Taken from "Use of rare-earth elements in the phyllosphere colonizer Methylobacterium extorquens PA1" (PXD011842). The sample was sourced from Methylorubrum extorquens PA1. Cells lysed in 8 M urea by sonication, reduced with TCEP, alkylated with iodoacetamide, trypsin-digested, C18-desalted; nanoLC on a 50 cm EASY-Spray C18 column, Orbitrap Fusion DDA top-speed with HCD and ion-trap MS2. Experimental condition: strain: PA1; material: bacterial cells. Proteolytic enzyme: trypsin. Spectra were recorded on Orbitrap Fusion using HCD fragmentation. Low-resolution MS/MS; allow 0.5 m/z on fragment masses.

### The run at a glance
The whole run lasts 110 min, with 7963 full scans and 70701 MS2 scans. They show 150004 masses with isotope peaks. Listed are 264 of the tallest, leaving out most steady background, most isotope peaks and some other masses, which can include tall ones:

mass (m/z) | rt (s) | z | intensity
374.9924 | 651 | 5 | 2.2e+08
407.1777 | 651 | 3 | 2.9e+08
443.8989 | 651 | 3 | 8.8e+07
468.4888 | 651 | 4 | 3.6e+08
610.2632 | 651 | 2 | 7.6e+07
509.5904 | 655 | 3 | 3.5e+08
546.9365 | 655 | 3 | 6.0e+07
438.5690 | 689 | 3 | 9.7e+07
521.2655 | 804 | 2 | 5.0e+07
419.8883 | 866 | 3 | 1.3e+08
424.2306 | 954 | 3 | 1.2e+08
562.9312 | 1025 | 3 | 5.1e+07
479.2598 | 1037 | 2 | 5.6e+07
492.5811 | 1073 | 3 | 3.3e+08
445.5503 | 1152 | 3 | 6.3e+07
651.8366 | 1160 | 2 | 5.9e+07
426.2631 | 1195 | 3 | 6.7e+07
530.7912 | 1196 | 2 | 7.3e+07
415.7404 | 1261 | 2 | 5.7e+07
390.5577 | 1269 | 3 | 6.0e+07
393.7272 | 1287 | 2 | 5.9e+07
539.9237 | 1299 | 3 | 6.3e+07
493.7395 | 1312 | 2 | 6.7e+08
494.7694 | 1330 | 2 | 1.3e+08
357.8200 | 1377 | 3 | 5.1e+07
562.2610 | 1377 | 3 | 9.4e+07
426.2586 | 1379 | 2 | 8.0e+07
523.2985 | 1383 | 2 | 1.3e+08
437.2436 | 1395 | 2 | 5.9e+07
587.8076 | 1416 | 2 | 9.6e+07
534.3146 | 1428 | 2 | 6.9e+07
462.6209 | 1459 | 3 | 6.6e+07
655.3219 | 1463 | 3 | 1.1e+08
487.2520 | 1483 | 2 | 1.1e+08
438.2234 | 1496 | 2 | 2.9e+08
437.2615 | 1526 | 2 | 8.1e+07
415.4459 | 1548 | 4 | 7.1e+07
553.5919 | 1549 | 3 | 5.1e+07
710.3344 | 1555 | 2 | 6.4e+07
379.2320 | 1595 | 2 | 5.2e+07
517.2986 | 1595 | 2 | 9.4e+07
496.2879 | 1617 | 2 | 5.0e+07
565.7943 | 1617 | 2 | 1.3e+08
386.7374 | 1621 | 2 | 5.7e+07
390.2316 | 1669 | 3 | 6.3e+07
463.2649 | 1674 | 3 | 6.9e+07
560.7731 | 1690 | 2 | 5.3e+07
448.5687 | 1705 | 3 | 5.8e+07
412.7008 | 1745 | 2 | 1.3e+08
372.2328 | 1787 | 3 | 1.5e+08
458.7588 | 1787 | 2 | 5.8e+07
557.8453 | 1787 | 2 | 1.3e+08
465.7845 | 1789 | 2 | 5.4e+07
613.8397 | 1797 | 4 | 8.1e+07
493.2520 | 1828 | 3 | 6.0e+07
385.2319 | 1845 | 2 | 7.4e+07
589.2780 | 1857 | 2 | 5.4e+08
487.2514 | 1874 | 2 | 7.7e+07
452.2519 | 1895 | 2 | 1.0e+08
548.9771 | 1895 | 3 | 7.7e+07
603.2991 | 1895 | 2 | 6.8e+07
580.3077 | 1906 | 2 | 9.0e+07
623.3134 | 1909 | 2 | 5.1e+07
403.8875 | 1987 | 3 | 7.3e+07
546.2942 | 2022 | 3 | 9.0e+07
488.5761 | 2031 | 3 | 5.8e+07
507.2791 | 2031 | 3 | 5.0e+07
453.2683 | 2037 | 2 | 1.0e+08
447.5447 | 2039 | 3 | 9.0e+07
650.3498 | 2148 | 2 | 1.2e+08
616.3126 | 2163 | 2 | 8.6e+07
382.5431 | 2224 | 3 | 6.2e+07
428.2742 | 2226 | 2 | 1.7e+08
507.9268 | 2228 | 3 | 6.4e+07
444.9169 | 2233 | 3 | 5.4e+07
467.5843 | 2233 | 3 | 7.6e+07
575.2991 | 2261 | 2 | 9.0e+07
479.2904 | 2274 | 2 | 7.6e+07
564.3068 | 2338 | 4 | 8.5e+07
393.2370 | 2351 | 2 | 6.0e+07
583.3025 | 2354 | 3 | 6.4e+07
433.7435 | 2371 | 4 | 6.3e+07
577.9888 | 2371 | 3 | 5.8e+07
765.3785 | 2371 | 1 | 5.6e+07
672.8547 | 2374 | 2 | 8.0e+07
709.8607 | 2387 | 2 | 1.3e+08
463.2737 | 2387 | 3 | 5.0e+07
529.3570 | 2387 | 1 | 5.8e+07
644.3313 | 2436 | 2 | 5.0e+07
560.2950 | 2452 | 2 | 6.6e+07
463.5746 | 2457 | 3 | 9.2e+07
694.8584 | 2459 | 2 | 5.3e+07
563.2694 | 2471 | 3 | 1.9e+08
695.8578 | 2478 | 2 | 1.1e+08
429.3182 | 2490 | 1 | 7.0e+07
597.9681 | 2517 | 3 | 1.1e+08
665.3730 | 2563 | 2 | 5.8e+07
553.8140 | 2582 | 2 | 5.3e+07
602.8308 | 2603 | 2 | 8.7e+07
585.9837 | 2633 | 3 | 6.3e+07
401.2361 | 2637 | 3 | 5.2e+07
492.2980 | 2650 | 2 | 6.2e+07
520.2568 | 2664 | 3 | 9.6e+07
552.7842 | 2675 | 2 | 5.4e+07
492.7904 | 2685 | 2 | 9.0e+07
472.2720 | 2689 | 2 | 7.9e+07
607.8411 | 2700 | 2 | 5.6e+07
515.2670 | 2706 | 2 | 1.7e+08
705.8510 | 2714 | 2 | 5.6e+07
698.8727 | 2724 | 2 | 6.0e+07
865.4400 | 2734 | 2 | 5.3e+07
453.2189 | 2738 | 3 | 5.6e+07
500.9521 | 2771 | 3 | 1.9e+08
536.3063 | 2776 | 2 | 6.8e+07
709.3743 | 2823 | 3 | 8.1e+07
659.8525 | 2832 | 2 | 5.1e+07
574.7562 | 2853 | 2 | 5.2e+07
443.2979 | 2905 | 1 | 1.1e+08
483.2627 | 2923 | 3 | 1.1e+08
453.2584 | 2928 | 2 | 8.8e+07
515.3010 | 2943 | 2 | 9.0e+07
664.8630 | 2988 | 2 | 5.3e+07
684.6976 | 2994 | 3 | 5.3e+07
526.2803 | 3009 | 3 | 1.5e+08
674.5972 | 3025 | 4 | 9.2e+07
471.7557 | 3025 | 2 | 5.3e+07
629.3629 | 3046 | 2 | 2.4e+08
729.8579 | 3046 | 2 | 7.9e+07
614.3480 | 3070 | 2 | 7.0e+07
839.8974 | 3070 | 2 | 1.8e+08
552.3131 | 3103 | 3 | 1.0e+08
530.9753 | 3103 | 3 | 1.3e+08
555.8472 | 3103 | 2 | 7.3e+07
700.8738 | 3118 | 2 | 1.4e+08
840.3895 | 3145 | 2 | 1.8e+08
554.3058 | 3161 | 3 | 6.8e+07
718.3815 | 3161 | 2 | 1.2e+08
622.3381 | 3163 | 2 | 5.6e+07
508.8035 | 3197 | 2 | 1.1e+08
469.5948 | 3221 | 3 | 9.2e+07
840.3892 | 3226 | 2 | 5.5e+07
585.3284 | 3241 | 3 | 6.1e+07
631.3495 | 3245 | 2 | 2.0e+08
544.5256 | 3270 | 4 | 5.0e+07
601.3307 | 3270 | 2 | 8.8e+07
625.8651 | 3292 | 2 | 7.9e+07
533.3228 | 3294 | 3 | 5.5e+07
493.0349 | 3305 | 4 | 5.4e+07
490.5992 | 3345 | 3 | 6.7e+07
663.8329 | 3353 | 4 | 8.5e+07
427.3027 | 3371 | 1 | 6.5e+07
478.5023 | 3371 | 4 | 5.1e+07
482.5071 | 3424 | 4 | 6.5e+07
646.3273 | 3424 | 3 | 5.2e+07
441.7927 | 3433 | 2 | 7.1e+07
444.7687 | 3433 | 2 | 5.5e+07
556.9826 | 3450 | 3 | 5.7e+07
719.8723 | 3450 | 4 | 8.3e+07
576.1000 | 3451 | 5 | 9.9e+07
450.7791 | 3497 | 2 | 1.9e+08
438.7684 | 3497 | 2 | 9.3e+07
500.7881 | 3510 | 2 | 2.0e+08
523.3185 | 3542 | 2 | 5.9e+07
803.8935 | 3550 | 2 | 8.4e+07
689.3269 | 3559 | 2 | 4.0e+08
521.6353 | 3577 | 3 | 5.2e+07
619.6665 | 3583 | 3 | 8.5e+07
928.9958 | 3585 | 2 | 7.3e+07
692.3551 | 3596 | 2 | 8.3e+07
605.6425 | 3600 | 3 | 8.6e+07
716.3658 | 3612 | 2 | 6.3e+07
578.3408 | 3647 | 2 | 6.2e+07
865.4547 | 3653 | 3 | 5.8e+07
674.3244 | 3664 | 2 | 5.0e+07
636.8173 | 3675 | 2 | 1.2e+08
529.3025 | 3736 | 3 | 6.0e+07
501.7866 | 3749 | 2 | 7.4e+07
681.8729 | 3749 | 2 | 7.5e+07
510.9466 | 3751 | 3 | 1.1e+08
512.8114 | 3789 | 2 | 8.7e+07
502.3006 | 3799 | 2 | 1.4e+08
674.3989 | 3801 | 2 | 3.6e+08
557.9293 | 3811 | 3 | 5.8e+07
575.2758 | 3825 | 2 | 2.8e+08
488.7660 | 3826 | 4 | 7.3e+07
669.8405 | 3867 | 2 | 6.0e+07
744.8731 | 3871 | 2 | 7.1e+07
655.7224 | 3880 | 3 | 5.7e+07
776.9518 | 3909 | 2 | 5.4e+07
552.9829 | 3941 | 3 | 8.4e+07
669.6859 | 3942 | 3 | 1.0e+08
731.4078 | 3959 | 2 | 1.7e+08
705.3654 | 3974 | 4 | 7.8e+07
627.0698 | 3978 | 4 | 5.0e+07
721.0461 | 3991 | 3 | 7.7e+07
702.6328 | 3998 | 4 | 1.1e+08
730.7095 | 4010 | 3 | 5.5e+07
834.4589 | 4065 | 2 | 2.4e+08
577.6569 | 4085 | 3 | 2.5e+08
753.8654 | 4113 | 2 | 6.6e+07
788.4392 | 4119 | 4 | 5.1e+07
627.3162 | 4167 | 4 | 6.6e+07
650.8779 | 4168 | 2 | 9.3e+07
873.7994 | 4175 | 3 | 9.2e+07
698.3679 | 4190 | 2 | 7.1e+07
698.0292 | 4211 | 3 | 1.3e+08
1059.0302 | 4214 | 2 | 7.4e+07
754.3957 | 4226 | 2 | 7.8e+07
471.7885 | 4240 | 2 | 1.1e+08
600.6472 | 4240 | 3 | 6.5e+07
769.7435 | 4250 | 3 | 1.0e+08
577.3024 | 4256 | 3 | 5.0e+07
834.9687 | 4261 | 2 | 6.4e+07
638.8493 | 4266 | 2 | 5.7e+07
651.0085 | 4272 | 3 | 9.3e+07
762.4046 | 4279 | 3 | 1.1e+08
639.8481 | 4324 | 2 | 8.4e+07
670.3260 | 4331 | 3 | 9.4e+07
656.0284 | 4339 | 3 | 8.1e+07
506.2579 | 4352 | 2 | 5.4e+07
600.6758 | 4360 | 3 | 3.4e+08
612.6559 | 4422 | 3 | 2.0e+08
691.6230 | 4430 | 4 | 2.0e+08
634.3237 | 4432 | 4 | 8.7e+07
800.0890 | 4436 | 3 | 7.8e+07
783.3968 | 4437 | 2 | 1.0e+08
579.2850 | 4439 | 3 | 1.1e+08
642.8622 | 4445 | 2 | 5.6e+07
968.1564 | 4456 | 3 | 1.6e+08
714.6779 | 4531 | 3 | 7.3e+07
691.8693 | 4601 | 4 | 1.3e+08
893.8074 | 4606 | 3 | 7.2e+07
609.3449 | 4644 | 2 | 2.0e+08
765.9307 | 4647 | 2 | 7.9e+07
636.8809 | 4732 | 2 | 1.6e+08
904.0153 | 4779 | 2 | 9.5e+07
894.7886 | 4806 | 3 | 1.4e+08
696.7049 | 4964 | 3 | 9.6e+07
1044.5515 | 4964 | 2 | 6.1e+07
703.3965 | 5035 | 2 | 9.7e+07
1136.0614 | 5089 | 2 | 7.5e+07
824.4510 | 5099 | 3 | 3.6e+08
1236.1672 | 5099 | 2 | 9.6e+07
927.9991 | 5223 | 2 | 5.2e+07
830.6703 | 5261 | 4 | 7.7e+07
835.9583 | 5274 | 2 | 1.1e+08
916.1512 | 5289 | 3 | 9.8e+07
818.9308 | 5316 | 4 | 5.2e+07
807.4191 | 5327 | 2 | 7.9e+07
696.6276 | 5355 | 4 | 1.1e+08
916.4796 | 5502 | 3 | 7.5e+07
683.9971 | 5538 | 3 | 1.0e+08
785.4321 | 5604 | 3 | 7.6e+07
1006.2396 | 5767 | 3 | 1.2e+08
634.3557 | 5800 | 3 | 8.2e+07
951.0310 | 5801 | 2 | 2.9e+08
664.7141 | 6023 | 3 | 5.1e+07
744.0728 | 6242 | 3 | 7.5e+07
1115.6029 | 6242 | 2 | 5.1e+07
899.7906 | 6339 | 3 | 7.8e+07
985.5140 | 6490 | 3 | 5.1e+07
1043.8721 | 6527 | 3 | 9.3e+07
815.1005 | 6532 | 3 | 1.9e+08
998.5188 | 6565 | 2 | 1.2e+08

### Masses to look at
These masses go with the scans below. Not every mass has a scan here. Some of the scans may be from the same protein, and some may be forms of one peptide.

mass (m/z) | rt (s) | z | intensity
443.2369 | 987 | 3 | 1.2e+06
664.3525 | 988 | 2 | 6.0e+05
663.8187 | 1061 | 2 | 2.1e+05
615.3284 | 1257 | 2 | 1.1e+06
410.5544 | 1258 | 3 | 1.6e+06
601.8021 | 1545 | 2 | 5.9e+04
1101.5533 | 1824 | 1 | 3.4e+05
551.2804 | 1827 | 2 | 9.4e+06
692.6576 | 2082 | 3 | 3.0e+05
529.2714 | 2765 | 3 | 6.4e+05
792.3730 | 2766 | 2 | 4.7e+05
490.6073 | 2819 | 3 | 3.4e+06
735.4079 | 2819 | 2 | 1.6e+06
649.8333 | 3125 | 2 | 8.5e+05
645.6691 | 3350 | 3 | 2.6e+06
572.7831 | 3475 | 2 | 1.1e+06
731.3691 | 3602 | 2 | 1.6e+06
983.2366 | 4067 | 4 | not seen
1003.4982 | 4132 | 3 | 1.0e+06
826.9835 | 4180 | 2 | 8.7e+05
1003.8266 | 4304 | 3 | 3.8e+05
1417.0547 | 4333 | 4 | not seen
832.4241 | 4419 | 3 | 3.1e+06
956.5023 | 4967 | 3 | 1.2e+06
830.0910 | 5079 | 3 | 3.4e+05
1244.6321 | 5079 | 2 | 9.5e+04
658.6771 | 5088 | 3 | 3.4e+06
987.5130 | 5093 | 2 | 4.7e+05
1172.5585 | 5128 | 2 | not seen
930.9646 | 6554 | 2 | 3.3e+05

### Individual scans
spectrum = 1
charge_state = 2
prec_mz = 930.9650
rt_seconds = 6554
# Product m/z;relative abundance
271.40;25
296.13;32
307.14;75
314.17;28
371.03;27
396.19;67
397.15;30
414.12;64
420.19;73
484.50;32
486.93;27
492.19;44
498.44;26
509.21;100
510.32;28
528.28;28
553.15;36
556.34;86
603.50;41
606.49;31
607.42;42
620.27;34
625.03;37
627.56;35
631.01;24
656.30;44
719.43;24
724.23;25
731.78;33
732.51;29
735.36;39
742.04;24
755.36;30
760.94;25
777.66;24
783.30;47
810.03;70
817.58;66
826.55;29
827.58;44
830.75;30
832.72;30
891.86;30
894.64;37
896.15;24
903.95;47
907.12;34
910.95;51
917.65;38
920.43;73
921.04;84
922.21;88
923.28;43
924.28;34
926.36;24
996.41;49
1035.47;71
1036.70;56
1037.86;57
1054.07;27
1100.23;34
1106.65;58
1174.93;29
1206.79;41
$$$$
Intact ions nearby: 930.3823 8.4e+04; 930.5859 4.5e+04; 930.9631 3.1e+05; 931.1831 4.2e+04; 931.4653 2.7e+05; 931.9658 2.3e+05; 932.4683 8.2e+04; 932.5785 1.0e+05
Assignment: [Carbamyl]-GPDTIEVAGC[Carbamidomethyl]VLSVLC[Carbamidomethyl]K, fairly confident
Source protein: DUF2147 domain-containing protein (KEC54_13420, A0AAX3WLX7, Methylorubrum extorquens)
Marked peaks:
  307.14 y2
  420.19 y3
  719.43 y6
  1035.47 y9
  1106.65 y10
  603.50 y11++
  724.23 y13++
  832.72 y15++
  414.12 b4
  656.30 b6
  755.36 b7
  509.21 b5-H2O
  922.21 precursor-H2O++
  510.32 b5-H2O isotope

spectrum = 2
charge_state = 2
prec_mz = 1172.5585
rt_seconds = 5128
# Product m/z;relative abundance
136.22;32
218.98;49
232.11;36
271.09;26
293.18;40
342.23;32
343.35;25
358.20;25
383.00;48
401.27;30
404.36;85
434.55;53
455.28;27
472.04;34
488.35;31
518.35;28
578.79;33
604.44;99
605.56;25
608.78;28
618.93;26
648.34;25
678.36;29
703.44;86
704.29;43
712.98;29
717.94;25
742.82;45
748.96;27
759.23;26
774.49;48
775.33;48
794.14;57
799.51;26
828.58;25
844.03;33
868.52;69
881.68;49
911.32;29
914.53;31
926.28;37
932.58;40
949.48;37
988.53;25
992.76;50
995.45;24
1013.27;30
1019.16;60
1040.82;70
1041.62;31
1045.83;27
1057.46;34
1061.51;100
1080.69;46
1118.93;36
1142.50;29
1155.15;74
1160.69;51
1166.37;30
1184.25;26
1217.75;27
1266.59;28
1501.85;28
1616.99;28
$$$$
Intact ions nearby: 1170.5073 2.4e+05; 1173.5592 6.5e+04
Assignment: FAGQITGC[Carbamidomethyl]EGYVESAAVGLMAGR, confident
Source protein: Methylenetetrahydrofolate--tRNA-(uracil-5-)-methyltransferase TrmFO (trmFO, A9VXT4, Methylorubrum extorquens)
Marked peaks:
  232.11 y2
  604.44 y6
  703.44 y7
  774.49 y8
  932.58 y10
  1061.51 y11
  1160.69 y12
  914.53 y18++
  218.98 b2
  404.36 b4
  828.58 y9-NH3
  1266.59 b12-NH3
  136.22 imm(Y)
  605.56 y6 isotope
  704.29 y7 isotope

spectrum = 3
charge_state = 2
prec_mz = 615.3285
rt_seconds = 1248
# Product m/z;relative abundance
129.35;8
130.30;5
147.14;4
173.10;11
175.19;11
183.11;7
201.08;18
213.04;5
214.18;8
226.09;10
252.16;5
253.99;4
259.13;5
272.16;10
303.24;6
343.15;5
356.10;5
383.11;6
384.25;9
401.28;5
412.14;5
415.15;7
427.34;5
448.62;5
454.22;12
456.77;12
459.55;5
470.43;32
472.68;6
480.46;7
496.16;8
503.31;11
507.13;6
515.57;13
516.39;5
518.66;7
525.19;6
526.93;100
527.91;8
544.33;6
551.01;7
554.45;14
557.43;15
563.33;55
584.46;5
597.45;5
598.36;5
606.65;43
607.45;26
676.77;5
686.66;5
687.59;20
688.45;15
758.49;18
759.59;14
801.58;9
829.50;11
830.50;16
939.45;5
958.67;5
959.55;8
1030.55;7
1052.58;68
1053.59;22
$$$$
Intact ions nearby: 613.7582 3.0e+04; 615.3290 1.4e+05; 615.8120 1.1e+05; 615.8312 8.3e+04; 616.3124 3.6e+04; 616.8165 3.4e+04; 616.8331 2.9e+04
Assignment: EAAEAAALAERK, confident
Source protein: Uncharacterized protein (KEC54_22240, A0A1P8QPV4, Methylorubrum extorquens)
Marked peaks:
  147.14 y1
  303.24 y2
  503.31 y4
  687.59 y6
  758.49 y7
  829.50 y8
  958.67 y9
  515.57 y10++
  551.01 y11++
  201.08 b2
  272.16 b3
  401.28 b4
  183.11 b2-H2O
  383.11 b4-H2O
  454.22 b5-H2O
  525.19 b6-H2O
  173.10 a2
  606.65 precursor-H2O++

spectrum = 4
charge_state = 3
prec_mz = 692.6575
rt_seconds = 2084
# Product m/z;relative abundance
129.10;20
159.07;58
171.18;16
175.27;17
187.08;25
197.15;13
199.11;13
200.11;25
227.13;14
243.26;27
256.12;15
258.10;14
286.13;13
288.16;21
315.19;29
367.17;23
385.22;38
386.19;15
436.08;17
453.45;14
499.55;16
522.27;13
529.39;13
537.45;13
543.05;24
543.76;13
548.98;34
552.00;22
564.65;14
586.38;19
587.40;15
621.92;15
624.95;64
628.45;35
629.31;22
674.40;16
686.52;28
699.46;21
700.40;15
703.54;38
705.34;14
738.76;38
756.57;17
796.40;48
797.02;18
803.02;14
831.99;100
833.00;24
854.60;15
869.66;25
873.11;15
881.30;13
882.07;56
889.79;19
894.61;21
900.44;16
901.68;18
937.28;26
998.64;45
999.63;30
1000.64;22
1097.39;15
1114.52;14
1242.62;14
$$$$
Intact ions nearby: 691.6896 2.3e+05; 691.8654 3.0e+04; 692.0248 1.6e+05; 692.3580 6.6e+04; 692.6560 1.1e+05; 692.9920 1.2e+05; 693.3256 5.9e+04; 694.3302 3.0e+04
Assignment: SVQVADAYQENHC[Carbamidomethyl]QSLAR, confident
Source protein: histidine kinase (ntrY, A0A2N9AQD1, Methylorubrum extorquens)
Marked peaks:
  175.27 y1
  1114.52 y9
  1242.62 y10
  621.92 y10++
  703.54 y11++
  738.76 y12++
  796.40 y13++
  831.99 y14++
  881.30 y15++
  187.08 b2
  315.19 b3
  537.45 b10-H2O++
  159.07 a2
  548.98 y9-H2O++ or y14-H2O+++

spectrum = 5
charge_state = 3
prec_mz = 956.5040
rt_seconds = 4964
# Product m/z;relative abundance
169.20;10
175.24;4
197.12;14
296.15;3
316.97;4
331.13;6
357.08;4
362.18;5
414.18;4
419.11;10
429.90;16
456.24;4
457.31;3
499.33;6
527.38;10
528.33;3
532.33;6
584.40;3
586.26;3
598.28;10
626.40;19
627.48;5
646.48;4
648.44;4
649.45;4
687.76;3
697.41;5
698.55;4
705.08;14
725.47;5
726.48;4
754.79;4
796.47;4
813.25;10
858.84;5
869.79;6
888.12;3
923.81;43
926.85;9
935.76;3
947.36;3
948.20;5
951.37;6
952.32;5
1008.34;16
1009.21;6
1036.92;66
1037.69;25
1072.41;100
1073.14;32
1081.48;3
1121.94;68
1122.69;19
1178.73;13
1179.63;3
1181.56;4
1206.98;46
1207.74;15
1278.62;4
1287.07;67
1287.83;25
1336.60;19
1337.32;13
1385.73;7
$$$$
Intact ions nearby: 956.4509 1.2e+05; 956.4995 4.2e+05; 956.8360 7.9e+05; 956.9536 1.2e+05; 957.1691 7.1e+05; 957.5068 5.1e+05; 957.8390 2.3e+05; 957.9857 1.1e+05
Assignment: VPVC[Carbamidomethyl]GLVAGYNLSELPAGPDRSPVLMR, confident
Source protein: NADP-dependent oxidoreductase (KEC54_12680, A0AAX3WN35, Methylorubrum extorquens)
Marked peaks:
  175.24 y1
  419.11 y3
  429.90 y7++
  648.44 y12++
  705.08 y13++
  813.25 y15++
  869.79 y16++
  926.85 y17++
  1008.34 y18++
  1036.92 y19++
  1072.41 y20++
  1121.94 y21++
  1206.98 y23++
  1287.07 y24++
  1336.60 y25++
  923.81 y26+++
  197.12 b2
  296.15 b3
  456.24 b4
  626.40 b6
  725.47 b7
  796.47 b8
  948.20 b19++
  1181.56 y11-NH3
  169.20 a2
  697.41 a7
  598.28 y5-NH3 or a6
  627.48 b6 isotope

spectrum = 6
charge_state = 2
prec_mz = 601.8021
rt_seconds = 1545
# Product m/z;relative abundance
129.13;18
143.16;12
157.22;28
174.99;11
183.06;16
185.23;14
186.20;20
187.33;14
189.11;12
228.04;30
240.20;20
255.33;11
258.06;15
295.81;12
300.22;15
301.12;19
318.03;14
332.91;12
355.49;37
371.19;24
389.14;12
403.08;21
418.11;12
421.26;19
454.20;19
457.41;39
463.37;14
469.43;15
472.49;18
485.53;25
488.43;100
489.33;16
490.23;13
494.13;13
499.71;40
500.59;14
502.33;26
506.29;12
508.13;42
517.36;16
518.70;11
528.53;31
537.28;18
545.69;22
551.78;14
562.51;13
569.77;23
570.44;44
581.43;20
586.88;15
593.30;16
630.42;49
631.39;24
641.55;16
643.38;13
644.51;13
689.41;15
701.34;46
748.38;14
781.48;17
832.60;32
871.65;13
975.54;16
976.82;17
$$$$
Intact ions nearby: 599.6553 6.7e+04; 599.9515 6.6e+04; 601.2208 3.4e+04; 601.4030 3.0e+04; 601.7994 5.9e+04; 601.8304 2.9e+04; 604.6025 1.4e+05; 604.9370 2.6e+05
Assignment: LADAMAQAQQR, confident
Source protein: AAA family ATPase (KEC54_01275, A0AAX3WFT2, Methylorubrum extorquens)
Marked peaks:
  630.42 y5
  832.60 y7
  185.23 b2
  300.22 b3
  371.19 b4
  157.22 a2
  502.33 y4 or b5
  701.34 y6 or b7
  631.39 y5 isotope

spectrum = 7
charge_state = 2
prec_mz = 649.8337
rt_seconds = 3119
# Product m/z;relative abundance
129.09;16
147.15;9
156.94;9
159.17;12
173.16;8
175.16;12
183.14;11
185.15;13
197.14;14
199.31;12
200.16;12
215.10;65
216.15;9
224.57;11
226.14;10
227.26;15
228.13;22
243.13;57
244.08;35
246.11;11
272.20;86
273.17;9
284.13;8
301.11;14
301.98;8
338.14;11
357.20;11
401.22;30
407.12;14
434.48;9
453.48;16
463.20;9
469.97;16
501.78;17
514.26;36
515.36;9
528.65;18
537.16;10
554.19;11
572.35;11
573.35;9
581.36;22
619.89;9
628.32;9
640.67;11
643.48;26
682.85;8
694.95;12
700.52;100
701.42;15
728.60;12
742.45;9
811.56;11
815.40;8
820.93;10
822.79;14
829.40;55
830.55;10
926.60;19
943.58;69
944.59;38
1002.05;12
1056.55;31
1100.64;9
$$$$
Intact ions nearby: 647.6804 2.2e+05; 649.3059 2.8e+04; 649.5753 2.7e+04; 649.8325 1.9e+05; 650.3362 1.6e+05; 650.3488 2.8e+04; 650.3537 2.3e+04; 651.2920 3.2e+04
Assignment: ELINEGELEPR, confident
Source protein: GntR family transcriptional regulator (KEC54_26610, A0AAX3WPL5, Methylorubrum extorquens)
Marked peaks:
  175.16 y1
  272.20 y2
  401.22 y3
  514.26 y4
  643.48 y5
  700.52 y6
  829.40 y7
  943.58 y8
  1056.55 y9
  243.13 b2
  338.14 b3-H2O
  581.36 b5-H2O
  215.10 a2
  628.32 a6
  515.36 y4 isotope
  701.42 y6 isotope
  830.55 y7 isotope
  944.59 y8 isotope

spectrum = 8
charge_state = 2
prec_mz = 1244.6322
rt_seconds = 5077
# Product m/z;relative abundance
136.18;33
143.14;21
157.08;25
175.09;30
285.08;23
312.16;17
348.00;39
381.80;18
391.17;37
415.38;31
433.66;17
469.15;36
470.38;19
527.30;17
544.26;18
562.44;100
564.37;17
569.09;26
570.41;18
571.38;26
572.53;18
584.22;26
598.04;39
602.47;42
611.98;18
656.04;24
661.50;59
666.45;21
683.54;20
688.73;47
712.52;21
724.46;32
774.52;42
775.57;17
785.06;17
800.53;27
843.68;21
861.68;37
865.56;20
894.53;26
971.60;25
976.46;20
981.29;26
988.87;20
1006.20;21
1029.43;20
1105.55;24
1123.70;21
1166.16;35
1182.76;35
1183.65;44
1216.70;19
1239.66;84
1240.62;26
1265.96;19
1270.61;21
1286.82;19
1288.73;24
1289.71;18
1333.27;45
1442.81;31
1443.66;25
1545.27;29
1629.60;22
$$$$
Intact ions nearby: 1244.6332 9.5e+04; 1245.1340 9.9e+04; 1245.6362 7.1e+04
Assignment: AGLTATSVC[Carbamidomethyl]SVSDGPPTLLVC[Carbamidomethyl]LNR, fairly confident
Source protein: FMN reductase (NADH) RutF 2 (rutF2, A9W6X8, Methylorubrum extorquens)
Marked peaks:
  175.09 y1
  562.44 y4
  661.50 y5
  774.52 y6
  988.87 y8
  1182.76 y10
  1239.66 y11
  894.53 y16++
  602.47 b7
  861.68 b9
  971.60 y8-NH3
  712.52 y13-H2O++
  683.54 b8-H2O
  1288.73 b14-H2O
  775.57 y6 isotope
  1240.62 y11 isotope
  1289.71 b14-H2O isotope

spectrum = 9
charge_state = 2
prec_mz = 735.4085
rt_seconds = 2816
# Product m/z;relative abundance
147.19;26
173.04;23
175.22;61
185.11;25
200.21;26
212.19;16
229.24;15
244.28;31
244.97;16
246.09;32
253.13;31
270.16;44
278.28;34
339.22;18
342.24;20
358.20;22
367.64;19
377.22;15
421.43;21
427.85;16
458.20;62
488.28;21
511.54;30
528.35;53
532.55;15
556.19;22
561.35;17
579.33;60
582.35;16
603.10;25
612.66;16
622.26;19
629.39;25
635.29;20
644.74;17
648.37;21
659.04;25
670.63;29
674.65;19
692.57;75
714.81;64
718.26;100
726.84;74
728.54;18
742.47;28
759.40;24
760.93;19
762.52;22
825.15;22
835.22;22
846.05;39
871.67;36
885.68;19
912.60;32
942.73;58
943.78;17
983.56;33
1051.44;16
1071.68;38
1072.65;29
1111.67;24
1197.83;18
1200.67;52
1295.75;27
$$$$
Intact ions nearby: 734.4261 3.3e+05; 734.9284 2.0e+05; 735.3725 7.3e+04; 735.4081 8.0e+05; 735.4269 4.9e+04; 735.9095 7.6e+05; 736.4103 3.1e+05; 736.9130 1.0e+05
Assignment: LREEAELAAQLAR, confident
Source protein: Uncharacterized protein (KEC54_22240, A0A1P8QPV4, Methylorubrum extorquens)
Marked peaks:
  175.22 y1
  246.09 y2
  629.39 y6
  742.47 y7
  871.67 y8
  942.73 y9
  1071.68 y10
  1200.67 y11
  270.16 b2
  528.35 b4
  728.54 b6
  421.43 b7++
  912.60 b8
  983.56 b9
  1111.67 b10
  1295.75 b12
  648.37 b12++
  229.24 y2-NH3
  342.24 y3-NH3
  253.13 b2-NH3
  582.35 b5-NH3
  726.84 precursor-H2O++
  943.78 y9 isotope
  1072.65 y10 isotope

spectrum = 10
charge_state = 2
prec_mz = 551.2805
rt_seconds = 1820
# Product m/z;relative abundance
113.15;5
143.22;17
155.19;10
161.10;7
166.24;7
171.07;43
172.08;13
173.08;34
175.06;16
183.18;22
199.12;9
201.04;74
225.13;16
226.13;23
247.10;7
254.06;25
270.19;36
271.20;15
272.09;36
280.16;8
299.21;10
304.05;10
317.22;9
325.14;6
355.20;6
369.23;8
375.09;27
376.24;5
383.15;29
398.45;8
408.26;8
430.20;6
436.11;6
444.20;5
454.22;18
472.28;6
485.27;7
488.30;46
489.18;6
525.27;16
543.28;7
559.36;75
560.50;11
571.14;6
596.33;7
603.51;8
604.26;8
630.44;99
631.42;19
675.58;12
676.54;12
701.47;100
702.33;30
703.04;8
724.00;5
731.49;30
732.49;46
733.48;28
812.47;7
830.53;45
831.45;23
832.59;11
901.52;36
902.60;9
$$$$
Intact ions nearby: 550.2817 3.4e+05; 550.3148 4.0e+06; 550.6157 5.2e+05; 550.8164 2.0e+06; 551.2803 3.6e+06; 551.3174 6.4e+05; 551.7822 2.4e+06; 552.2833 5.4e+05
Compared with scan 3, the neutral mass is about 128.10 Da lighter. Shared peaks include that scan's b2 and b3. Shifted by that mass: that scan's y2 to 175.06 (y1 here), y4 to 375.09 (y3 here), y6 to 559.36 (y5 here), y7 to 630.44 (y6 here), y8 to 701.47 (y7 here).
Assignment: EAAEAAALAER, confident
Source protein: Uncharacterized protein (KEC54_22240, A0A1P8QPV4, Methylorubrum extorquens)
Marked peaks:
  175.06 y1
  375.09 y3
  488.30 y4
  559.36 y5
  280.16 y5++
  630.44 y6
  701.47 y7
  830.53 y8
  901.52 y9
  201.04 b2
  272.09 b3
  472.28 b5
  543.28 b6
  812.47 y8-H2O
  183.18 b2-H2O
  254.06 b3-H2O
  383.15 b4-H2O
  454.22 b5-H2O
  525.27 b6-H2O
  596.33 b7-H2O
  173.08 a2
  444.20 a5
  376.24 y3 isotope
  489.18 y4 isotope
  560.50 y5 isotope
  631.42 y6 isotope
  702.33 y7 isotope
  831.45 y8 isotope
  902.60 y9 isotope

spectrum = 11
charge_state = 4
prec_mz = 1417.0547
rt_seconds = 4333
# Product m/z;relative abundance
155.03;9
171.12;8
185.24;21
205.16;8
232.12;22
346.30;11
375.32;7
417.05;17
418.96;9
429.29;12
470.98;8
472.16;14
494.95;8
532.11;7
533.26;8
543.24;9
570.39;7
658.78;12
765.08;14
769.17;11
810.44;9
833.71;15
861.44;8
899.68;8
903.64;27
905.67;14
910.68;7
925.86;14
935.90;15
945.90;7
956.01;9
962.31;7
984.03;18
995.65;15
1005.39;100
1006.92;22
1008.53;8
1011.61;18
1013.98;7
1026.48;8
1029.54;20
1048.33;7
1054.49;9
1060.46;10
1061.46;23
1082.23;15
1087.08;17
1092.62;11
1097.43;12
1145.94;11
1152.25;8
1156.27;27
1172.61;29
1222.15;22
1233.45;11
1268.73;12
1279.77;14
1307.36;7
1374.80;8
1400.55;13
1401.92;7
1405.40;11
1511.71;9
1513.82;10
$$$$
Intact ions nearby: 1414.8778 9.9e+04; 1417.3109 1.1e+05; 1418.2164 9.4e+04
Assignment: unassigned

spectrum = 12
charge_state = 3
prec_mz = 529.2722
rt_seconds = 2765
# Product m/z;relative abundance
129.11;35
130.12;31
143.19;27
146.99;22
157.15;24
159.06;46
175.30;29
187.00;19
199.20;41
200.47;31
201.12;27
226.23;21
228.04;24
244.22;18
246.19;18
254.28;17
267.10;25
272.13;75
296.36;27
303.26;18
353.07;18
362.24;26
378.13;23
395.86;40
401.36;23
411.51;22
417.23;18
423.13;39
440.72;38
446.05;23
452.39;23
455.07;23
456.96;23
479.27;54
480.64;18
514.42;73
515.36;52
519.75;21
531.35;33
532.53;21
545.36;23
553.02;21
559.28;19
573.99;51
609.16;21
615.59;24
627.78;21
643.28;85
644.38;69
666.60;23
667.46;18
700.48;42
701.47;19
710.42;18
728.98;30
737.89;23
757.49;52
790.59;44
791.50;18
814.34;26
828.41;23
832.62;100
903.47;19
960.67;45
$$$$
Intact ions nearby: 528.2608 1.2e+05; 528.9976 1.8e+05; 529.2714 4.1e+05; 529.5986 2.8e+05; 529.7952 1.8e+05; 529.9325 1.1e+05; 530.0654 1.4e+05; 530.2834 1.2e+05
Against scan 7, this peptide measures about 287.14 Da heavier. Shared peaks include scan 7's y1, y2, y3, y4, y5 and y6.
Assignment: MRELINEGELEPR, confident
Source protein: GntR family transcriptional regulator (KEC54_26610, A0AAX3WPL5, Methylorubrum extorquens)
Marked peaks:
  175.30 y1
  272.13 y2
  401.36 y3
  514.42 y4
  643.28 y5
  700.48 y6
  417.23 b3
  757.49 b6
  157.15 y1-H2O
  254.28 y2-H2O
  701.47 y6 isotope

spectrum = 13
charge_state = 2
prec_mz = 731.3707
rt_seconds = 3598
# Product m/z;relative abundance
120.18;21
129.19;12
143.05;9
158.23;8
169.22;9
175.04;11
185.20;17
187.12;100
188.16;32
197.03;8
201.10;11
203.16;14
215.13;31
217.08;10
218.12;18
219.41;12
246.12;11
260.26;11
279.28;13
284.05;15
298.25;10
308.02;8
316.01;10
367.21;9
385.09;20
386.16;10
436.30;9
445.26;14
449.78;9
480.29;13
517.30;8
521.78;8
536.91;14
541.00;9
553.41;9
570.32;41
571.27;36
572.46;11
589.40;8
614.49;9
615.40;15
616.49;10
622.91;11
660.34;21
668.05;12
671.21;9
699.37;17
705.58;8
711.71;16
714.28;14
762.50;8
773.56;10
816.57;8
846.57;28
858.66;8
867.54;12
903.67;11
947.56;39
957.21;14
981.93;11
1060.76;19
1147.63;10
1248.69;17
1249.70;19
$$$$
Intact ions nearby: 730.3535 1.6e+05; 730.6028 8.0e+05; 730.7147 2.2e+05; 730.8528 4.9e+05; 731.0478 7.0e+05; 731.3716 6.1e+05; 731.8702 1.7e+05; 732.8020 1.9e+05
Assignment: TITDEELAEIEAK, confident
Source protein: GntR family transcriptional regulator (KEC54_26610, A0AAX3WPL5, Methylorubrum extorquens)
Marked peaks:
  218.12 y2
  589.40 y5
  660.34 y6
  773.56 y7
  215.13 b2
  316.01 b3
  129.19 y1-H2O
  201.10 y2-NH3
  197.03 b2-H2O
  298.25 b3-H2O
  671.21 b6-H2O
  187.12 a2

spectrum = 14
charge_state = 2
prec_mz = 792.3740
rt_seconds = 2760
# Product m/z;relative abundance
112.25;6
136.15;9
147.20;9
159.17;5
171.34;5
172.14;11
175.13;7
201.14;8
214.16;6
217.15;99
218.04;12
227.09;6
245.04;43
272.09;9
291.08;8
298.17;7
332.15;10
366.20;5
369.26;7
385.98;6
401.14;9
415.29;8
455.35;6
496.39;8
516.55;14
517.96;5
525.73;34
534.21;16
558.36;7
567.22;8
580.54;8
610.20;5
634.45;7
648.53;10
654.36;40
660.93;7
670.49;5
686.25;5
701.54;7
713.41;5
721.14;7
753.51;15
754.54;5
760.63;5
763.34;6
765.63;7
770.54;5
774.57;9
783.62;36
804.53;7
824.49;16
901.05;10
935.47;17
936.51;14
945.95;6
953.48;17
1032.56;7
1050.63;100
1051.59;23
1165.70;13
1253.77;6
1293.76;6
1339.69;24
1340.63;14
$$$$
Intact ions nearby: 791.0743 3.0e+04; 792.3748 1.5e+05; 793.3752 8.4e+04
Assignment: MISSDPEAVSASAYR, confident
Source protein: FMN reductase (NADH) RutF 2 (rutF2, A9W6X8, Methylorubrum extorquens)
Marked peaks:
  175.13 y1
  496.39 y4
  567.22 y5
  654.36 y6
  753.51 y7
  824.49 y8
  953.48 y9
  1050.63 y10
  525.73 y10++
  1165.70 y11
  1339.69 y13
  670.49 y13++
  245.04 b2
  332.15 b3
  534.21 b5
  935.47 y9-H2O
  1032.56 y10-H2O
  227.09 b2-H2O
  401.14 b4-H2O
  217.15 a2
  783.62 precursor-H2O++
  136.15 imm(Y)
  754.54 y7 isotope
  1051.59 y10 isotope
  1340.63 y13 isotope

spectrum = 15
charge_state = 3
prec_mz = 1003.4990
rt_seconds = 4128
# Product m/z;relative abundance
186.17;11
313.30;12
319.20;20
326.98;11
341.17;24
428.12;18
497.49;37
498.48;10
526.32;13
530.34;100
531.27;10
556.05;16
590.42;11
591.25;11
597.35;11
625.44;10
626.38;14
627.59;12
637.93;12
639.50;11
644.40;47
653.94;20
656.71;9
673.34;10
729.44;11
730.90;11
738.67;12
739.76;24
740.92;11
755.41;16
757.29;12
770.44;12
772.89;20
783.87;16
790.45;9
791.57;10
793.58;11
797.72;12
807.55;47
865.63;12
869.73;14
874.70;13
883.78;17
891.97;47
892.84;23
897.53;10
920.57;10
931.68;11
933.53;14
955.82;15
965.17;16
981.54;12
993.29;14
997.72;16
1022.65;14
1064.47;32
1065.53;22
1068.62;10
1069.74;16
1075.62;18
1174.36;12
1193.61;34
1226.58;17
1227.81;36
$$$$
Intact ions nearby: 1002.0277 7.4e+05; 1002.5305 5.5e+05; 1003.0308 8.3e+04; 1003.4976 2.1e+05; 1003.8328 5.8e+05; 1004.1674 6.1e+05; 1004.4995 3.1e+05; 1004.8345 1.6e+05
Assignment: KLVGVQIMQAGTPSSNGFEGSLYNPNDGK, confident
Source protein: DUF2147 domain-containing protein (KEC54_13420, A0AAX3WLX7, Methylorubrum extorquens)
Marked peaks:
  319.20 y3
  530.34 y5
  644.40 y6
  807.55 y7
  920.57 y8
  1064.47 y10
  1193.61 y11
  891.97 y17++
  341.17 b3
  497.49 b5
  625.44 b6
  738.67 b7
  869.73 b8
  1068.62 b10
  1226.58 b12
  186.17 y2-H2O
  626.38 y6-H2O
  790.45 y7-NH3
  797.72 b16-H2O++
  1174.36 b23-H2O++
  313.30 a3 or b6++
  597.35 y11++ or a6
  498.48 b5 isotope
  531.27 y5 isotope
  1065.53 y10 isotope

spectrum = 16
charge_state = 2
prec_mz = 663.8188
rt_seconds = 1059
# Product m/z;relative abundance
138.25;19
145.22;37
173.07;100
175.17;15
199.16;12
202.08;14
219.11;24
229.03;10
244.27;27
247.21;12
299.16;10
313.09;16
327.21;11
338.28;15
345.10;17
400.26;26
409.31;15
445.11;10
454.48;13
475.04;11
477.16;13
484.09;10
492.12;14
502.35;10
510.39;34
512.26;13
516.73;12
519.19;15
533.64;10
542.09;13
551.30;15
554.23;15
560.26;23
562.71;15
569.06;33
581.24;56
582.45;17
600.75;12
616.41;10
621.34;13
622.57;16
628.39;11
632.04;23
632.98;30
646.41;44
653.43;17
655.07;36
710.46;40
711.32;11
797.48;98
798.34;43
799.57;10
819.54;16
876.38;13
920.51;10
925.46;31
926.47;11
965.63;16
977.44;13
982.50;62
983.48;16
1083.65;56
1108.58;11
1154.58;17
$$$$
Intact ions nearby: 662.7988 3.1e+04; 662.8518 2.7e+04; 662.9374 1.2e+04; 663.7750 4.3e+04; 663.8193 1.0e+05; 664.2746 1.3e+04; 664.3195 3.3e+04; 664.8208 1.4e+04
Assignment: TAATGQSEATAYR, confident
Source protein: Response regulator in two-component regulatory system with CusS, regulation of copper resistance (cusR, A0A2N9AZL0, Methylorubrum extorquens)
Marked peaks:
  175.17 y1
  338.28 y2
  409.31 y3
  510.39 y4
  581.24 y5
  710.46 y6
  797.48 y7
  925.46 y8
  982.50 y9
  1083.65 y10
  1154.58 y11
  173.07 b2
  244.27 b3
  345.10 b4
  327.21 b4-H2O
  512.26 b6-H2O
  145.22 a2
  655.07 precursor-H2O++
  711.32 y6 isotope
  798.34 y7 isotope
  926.47 y8 isotope
  983.48 y9 isotope

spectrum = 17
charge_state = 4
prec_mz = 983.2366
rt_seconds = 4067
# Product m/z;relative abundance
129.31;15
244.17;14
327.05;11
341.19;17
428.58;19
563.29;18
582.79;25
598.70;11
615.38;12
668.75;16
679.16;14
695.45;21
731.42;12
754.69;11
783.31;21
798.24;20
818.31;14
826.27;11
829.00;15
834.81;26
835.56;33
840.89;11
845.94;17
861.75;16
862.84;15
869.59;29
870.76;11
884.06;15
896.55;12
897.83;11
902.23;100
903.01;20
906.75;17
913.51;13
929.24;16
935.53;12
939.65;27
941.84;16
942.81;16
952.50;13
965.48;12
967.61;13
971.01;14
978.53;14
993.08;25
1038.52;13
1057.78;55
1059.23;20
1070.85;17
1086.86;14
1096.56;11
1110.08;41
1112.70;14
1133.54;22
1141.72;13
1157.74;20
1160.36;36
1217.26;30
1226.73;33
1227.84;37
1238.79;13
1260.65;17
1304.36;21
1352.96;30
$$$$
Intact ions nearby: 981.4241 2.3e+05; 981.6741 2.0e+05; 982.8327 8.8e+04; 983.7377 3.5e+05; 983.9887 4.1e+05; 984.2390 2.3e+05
Assignment: KLVGVQIMQAGTPSSN[Deamidated]GFEGSLYNPNDGKTYSGSVTPK, tentative; else KLVGVQIMQAGTPSSNGFEGSLYN[Deamidated]PNDGKTYSGSVTPK, doubtful; else KLVGVQIMQAGTPSSNGFEGSLYNPN[Deamidated]DGKTYSGSVTPK, doubtful
Source protein: DUF2147 domain-containing protein (KEC54_13420, A0AAX3WLX7, Methylorubrum extorquens), if the peptide is right
Marked peaks, assuming the first:
  244.17 y2
  939.65 y9
  1057.78 y20++
  754.69 y21+++
  1217.26 y23++
  1260.65 y24++
  840.89 y24+++
  1304.36 y25++
  1352.96 y26++
  902.23 y26+++
  341.19 b3
  869.59 b8
  1226.73 b12
  835.56 b17++
  563.29 b11++ or y11++
  993.08 y19++ or b20-H2O++
  870.76 b8 isotope

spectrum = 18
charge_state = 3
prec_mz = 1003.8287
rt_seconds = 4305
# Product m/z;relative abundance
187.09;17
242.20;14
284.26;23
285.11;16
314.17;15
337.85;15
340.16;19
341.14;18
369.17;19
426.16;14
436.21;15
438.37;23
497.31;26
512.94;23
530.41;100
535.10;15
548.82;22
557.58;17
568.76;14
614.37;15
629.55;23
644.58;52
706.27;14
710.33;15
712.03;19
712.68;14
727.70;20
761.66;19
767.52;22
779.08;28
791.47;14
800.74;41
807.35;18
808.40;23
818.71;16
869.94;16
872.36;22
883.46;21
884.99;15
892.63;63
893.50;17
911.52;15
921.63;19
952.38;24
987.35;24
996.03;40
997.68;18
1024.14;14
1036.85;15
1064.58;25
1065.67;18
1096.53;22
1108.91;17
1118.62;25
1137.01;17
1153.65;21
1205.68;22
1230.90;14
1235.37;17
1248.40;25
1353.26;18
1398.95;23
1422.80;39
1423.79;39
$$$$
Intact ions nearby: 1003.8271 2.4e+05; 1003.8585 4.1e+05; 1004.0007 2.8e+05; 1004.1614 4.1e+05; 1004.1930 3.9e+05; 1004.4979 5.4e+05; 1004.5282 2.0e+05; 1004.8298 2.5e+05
Relative to scan 15, the neutral mass is about 0.99 Da heavier. Recurring here: that scan's b5, y5, y6 and y10.
Assignment: KLVGVQIMQAGTPSSN[Deamidated]GFEGSLYNPNDGK, tentative
Source protein: DUF2147 domain-containing protein (KEC54_13420, A0AAX3WLX7, Methylorubrum extorquens), if the peptide is right
Marked peaks:
  530.41 y5
  644.58 y6
  1064.58 y10
  800.74 y15++
  892.63 y17++
  242.20 b2
  497.31 b5
  997.68 b9
  535.10 b10++
  706.27 b14++
  1036.85 b21-H2O++
  807.35 y7 or b16++
  1065.67 y10 isotope

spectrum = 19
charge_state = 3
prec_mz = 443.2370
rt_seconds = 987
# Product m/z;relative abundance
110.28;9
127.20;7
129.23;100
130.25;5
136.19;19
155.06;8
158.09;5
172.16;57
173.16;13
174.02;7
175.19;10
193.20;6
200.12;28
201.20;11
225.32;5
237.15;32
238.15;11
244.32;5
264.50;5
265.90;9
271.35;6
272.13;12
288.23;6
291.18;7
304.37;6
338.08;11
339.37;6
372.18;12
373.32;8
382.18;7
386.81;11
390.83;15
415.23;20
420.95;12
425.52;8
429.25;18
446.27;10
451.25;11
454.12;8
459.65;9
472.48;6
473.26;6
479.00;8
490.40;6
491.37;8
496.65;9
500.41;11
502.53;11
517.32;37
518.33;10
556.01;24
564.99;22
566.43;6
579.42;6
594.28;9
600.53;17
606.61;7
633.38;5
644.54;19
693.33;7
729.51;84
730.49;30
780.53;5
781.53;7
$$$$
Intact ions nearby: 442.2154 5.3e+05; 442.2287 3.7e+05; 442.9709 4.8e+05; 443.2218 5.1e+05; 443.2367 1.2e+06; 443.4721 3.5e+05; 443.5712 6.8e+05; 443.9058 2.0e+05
Assignment: QAAGPAVSTTTAPR, fairly confident
Source protein: Uncharacterized protein (KEC54_26485, A0AAX3WE73, Methylorubrum extorquens)
Marked peaks:
  175.19 y1
  272.13 y2
  564.99 y12++
  600.53 y13++
  200.12 b2
  158.09 y1-NH3
  172.16 a2

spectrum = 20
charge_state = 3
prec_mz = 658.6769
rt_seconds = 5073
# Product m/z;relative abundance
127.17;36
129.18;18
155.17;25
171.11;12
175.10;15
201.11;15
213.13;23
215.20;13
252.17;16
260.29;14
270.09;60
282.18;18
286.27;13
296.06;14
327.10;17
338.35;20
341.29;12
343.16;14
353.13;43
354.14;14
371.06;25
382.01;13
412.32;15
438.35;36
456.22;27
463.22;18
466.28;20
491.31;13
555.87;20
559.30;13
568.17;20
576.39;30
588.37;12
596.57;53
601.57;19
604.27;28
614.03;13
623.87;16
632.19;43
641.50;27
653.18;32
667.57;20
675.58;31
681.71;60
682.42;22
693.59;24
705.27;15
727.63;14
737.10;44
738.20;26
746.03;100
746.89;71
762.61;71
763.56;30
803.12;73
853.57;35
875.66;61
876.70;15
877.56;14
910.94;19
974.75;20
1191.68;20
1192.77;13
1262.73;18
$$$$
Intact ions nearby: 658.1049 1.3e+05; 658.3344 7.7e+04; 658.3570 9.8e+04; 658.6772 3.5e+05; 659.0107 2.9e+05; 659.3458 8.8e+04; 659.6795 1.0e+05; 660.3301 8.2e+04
Assignment: GPDTIEVAGC[Carbamidomethyl]VLSVLC[Carbamidomethyl]KR, confident
Source protein: DUF2147 domain-containing protein (KEC54_13420, A0AAX3WLX7, Methylorubrum extorquens)
Marked peaks:
  175.10 y1
  463.22 y3
  576.39 y4
  675.58 y5
  338.35 y5++
  762.61 y6
  382.01 y6++
  875.66 y7
  438.35 y7++
  974.75 y8
  568.17 y9++
  1191.68 y10
  596.57 y10++
  1262.73 y11
  632.19 y11++
  681.71 y12++
  746.03 y13++
  910.94 y16++
  155.17 b2
  270.09 b3
  371.06 b4
  286.27 y2-NH3
  252.17 b3-H2O
  353.13 b4-H2O
  466.28 b5-H2O
  641.50 b13-H2O++
  127.17 a2
  354.14 b4-H2O isotope
  763.56 y6 isotope
  876.70 y7 isotope
  1192.77 y10 isotope

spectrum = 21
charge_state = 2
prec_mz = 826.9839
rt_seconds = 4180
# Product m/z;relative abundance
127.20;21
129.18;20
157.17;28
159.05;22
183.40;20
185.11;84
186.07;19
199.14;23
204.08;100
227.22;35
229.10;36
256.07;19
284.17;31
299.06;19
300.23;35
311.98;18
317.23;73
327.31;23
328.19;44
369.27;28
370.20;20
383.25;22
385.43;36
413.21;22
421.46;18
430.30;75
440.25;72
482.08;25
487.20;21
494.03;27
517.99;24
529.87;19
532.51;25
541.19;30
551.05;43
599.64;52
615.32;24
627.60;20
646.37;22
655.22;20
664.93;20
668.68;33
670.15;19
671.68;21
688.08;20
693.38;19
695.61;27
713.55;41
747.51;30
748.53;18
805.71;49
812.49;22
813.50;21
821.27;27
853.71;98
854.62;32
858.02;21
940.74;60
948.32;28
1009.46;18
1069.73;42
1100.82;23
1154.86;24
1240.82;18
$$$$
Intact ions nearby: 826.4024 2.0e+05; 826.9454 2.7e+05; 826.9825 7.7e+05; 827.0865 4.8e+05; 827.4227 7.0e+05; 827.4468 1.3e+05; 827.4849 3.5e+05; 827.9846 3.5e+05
Assignment: LLTAVGASKVC[Carbamidomethyl]KHIR, doubtful
Source protein: Uncharacterized protein (TK0001_5993, A0A2N9AZ00, Methylorubrum extorquens), if the peptide is right
Marked peaks:
  812.49 y6
  227.22 b2
  328.19 b3
  421.46 b9++
  1100.82 b11
  551.05 b11++
  157.17 y1-H2O
  199.14 a2
  300.23 a3
  695.61 b8-H2O or y5-H2O
  713.55 y5 or b8
  940.74 y7 or b10

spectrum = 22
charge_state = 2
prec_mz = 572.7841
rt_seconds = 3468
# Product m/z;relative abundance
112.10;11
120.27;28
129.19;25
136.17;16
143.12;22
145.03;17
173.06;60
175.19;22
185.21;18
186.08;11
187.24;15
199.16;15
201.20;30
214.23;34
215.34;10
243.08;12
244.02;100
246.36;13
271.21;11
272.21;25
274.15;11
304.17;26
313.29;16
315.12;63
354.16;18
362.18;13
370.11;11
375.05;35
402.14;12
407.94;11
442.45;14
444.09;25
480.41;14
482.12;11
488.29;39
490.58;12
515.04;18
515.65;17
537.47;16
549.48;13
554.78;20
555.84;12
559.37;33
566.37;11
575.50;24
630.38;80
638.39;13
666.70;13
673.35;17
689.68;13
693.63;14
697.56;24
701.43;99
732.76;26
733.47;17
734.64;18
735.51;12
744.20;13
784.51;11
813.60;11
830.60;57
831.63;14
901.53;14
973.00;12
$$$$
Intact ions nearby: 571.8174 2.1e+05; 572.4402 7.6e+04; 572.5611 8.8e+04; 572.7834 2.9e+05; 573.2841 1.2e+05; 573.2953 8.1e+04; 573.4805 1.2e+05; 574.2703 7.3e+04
Relative to scan 10, the neutral mass is about 43.01 Da heavier. Recurring here: scan 10's y1, y3, y4, y5, y6, y7, y8 and y9. Shifted by that mass: that scan's b2 to 244.02, b3 to 315.12.
Assignment: [Carbamyl]-EAAEAAALAER, fairly confident
Source protein: Uncharacterized protein (KEC54_22240, A0A1P8QPV4, Methylorubrum extorquens)
Marked peaks:
  175.19 y1
  304.17 y2
  375.05 y3
  488.29 y4
  559.37 y5
  630.38 y6
  701.43 y7
  830.60 y8
  901.53 y9
  173.06 b1
  244.02 b2
  315.12 b3
  444.09 b4
  145.03 a1
  831.63 y8 isotope

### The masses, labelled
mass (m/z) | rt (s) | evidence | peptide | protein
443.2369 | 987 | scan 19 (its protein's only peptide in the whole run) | QAAGPAVSTTTAPR | Uncharacterized protein (A0AAX3WE73) (rests on one peptide)
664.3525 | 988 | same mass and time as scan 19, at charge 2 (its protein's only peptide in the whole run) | QAAGPAVSTTTAPR | Uncharacterized protein (A0AAX3WE73) (rests on one peptide)
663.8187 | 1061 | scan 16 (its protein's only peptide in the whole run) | TAATGQSEATAYR | cusR (rests on one peptide)
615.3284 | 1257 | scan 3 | EAAEAAALAERK | Uncharacterized protein (A0A1P8QPV4)
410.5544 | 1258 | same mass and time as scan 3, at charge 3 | EAAEAAALAERK | Uncharacterized protein (A0A1P8QPV4)
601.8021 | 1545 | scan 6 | LADAMAQAQQR | AAA family ATPase (A0AAX3WFT2)
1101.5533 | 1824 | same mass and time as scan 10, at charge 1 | EAAEAAALAER | Uncharacterized protein (A0A1P8QPV4)
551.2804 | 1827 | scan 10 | EAAEAAALAER | Uncharacterized protein (A0A1P8QPV4)
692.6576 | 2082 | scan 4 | SVQVADAYQENHC[Carbamidomethyl]QSLAR | ntrY
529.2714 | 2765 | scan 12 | MRELINEGELEPR | GntR family transcriptional regulator (A0AAX3WPL5)
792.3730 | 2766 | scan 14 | MISSDPEAVSASAYR | rutF2
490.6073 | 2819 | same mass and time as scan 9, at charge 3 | LREEAELAAQLAR | Uncharacterized protein (A0A1P8QPV4)
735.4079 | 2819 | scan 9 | LREEAELAAQLAR | Uncharacterized protein (A0A1P8QPV4)
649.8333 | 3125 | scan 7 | ELINEGELEPR | GntR family transcriptional regulator (A0AAX3WPL5)
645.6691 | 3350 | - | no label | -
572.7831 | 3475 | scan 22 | [Carbamyl]-EAAEAAALAER | Uncharacterized protein (A0A1P8QPV4)
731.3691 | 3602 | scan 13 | TITDEELAEIEAK | GntR family transcriptional regulator (A0AAX3WPL5)
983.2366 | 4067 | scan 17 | KLVGVQIMQAGTPSSN[Deamidated]GFEGSLYNPNDGKTYSGSVTPK (only a guess) | DUF2147 domain-containing protein (A0AAX3WLX7), if the peptide is right
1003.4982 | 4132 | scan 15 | KLVGVQIMQAGTPSSNGFEGSLYNPNDGK | DUF2147 domain-containing protein (A0AAX3WLX7)
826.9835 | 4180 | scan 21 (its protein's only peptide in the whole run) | LLTAVGASKVC[Carbamidomethyl]KHIR (only a guess) | Uncharacterized protein (A0A2N9AZ00), if the peptide is right (rests on one peptide)
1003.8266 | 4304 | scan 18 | KLVGVQIMQAGTPSSN[Deamidated]GFEGSLYNPNDGK (uncertain) | DUF2147 domain-containing protein (A0AAX3WLX7), if the peptide is right
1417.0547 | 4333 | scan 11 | no label | -
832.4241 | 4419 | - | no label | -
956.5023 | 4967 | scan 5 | VPVC[Carbamidomethyl]GLVAGYNLSELPAGPDRSPVLMR | NADP-dependent oxidoreductase (A0AAX3WN35)
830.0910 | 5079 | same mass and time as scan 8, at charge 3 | AGLTATSVC[Carbamidomethyl]SVSDGPPTLLVC[Carbamidomethyl]LNR | rutF2
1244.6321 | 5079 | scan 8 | AGLTATSVC[Carbamidomethyl]SVSDGPPTLLVC[Carbamidomethyl]LNR | rutF2
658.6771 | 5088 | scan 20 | GPDTIEVAGC[Carbamidomethyl]VLSVLC[Carbamidomethyl]KR | DUF2147 domain-containing protein (A0AAX3WLX7)
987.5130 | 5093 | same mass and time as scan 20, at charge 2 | GPDTIEVAGC[Carbamidomethyl]VLSVLC[Carbamidomethyl]KR | DUF2147 domain-containing protein (A0AAX3WLX7)
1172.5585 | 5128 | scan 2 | FAGQITGC[Carbamidomethyl]EGYVESAAVGLMAGR | trmFO
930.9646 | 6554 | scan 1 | [Carbamyl]-GPDTIEVAGC[Carbamidomethyl]VLSVLC[Carbamidomethyl]K | DUF2147 domain-containing protein (A0AAX3WLX7)

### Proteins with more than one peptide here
- Scans 1, 15 and 20: 3 peptides of DUF2147 domain-containing protein (KEC54_13420, A0AAX3WLX7, Methylorubrum extorquens). These scans cover residues 85-113 and 123-140 of its 147 residues. Scans 17 and 18 may belong here too.
- Scans 3, 9, 10 and 22: 3 peptides of Uncharacterized protein (KEC54_22240, A0A1P8QPV4, Methylorubrum extorquens). These scans cover residues 76-100 of its 126 residues.
- Scans 7, 12 and 13: 3 peptides of GntR family transcriptional regulator (KEC54_26610, A0AAX3WPL5, Methylorubrum extorquens). These scans cover residues 23-35 and 106-118 of its 230 residues.
- Scans 8 and 14: 2 peptides of FMN reductase (NADH) RutF 2 (rutF2, A9W6X8, Methylorubrum extorquens). These scans cover residues 1-15 and 37-60 of its 172 residues.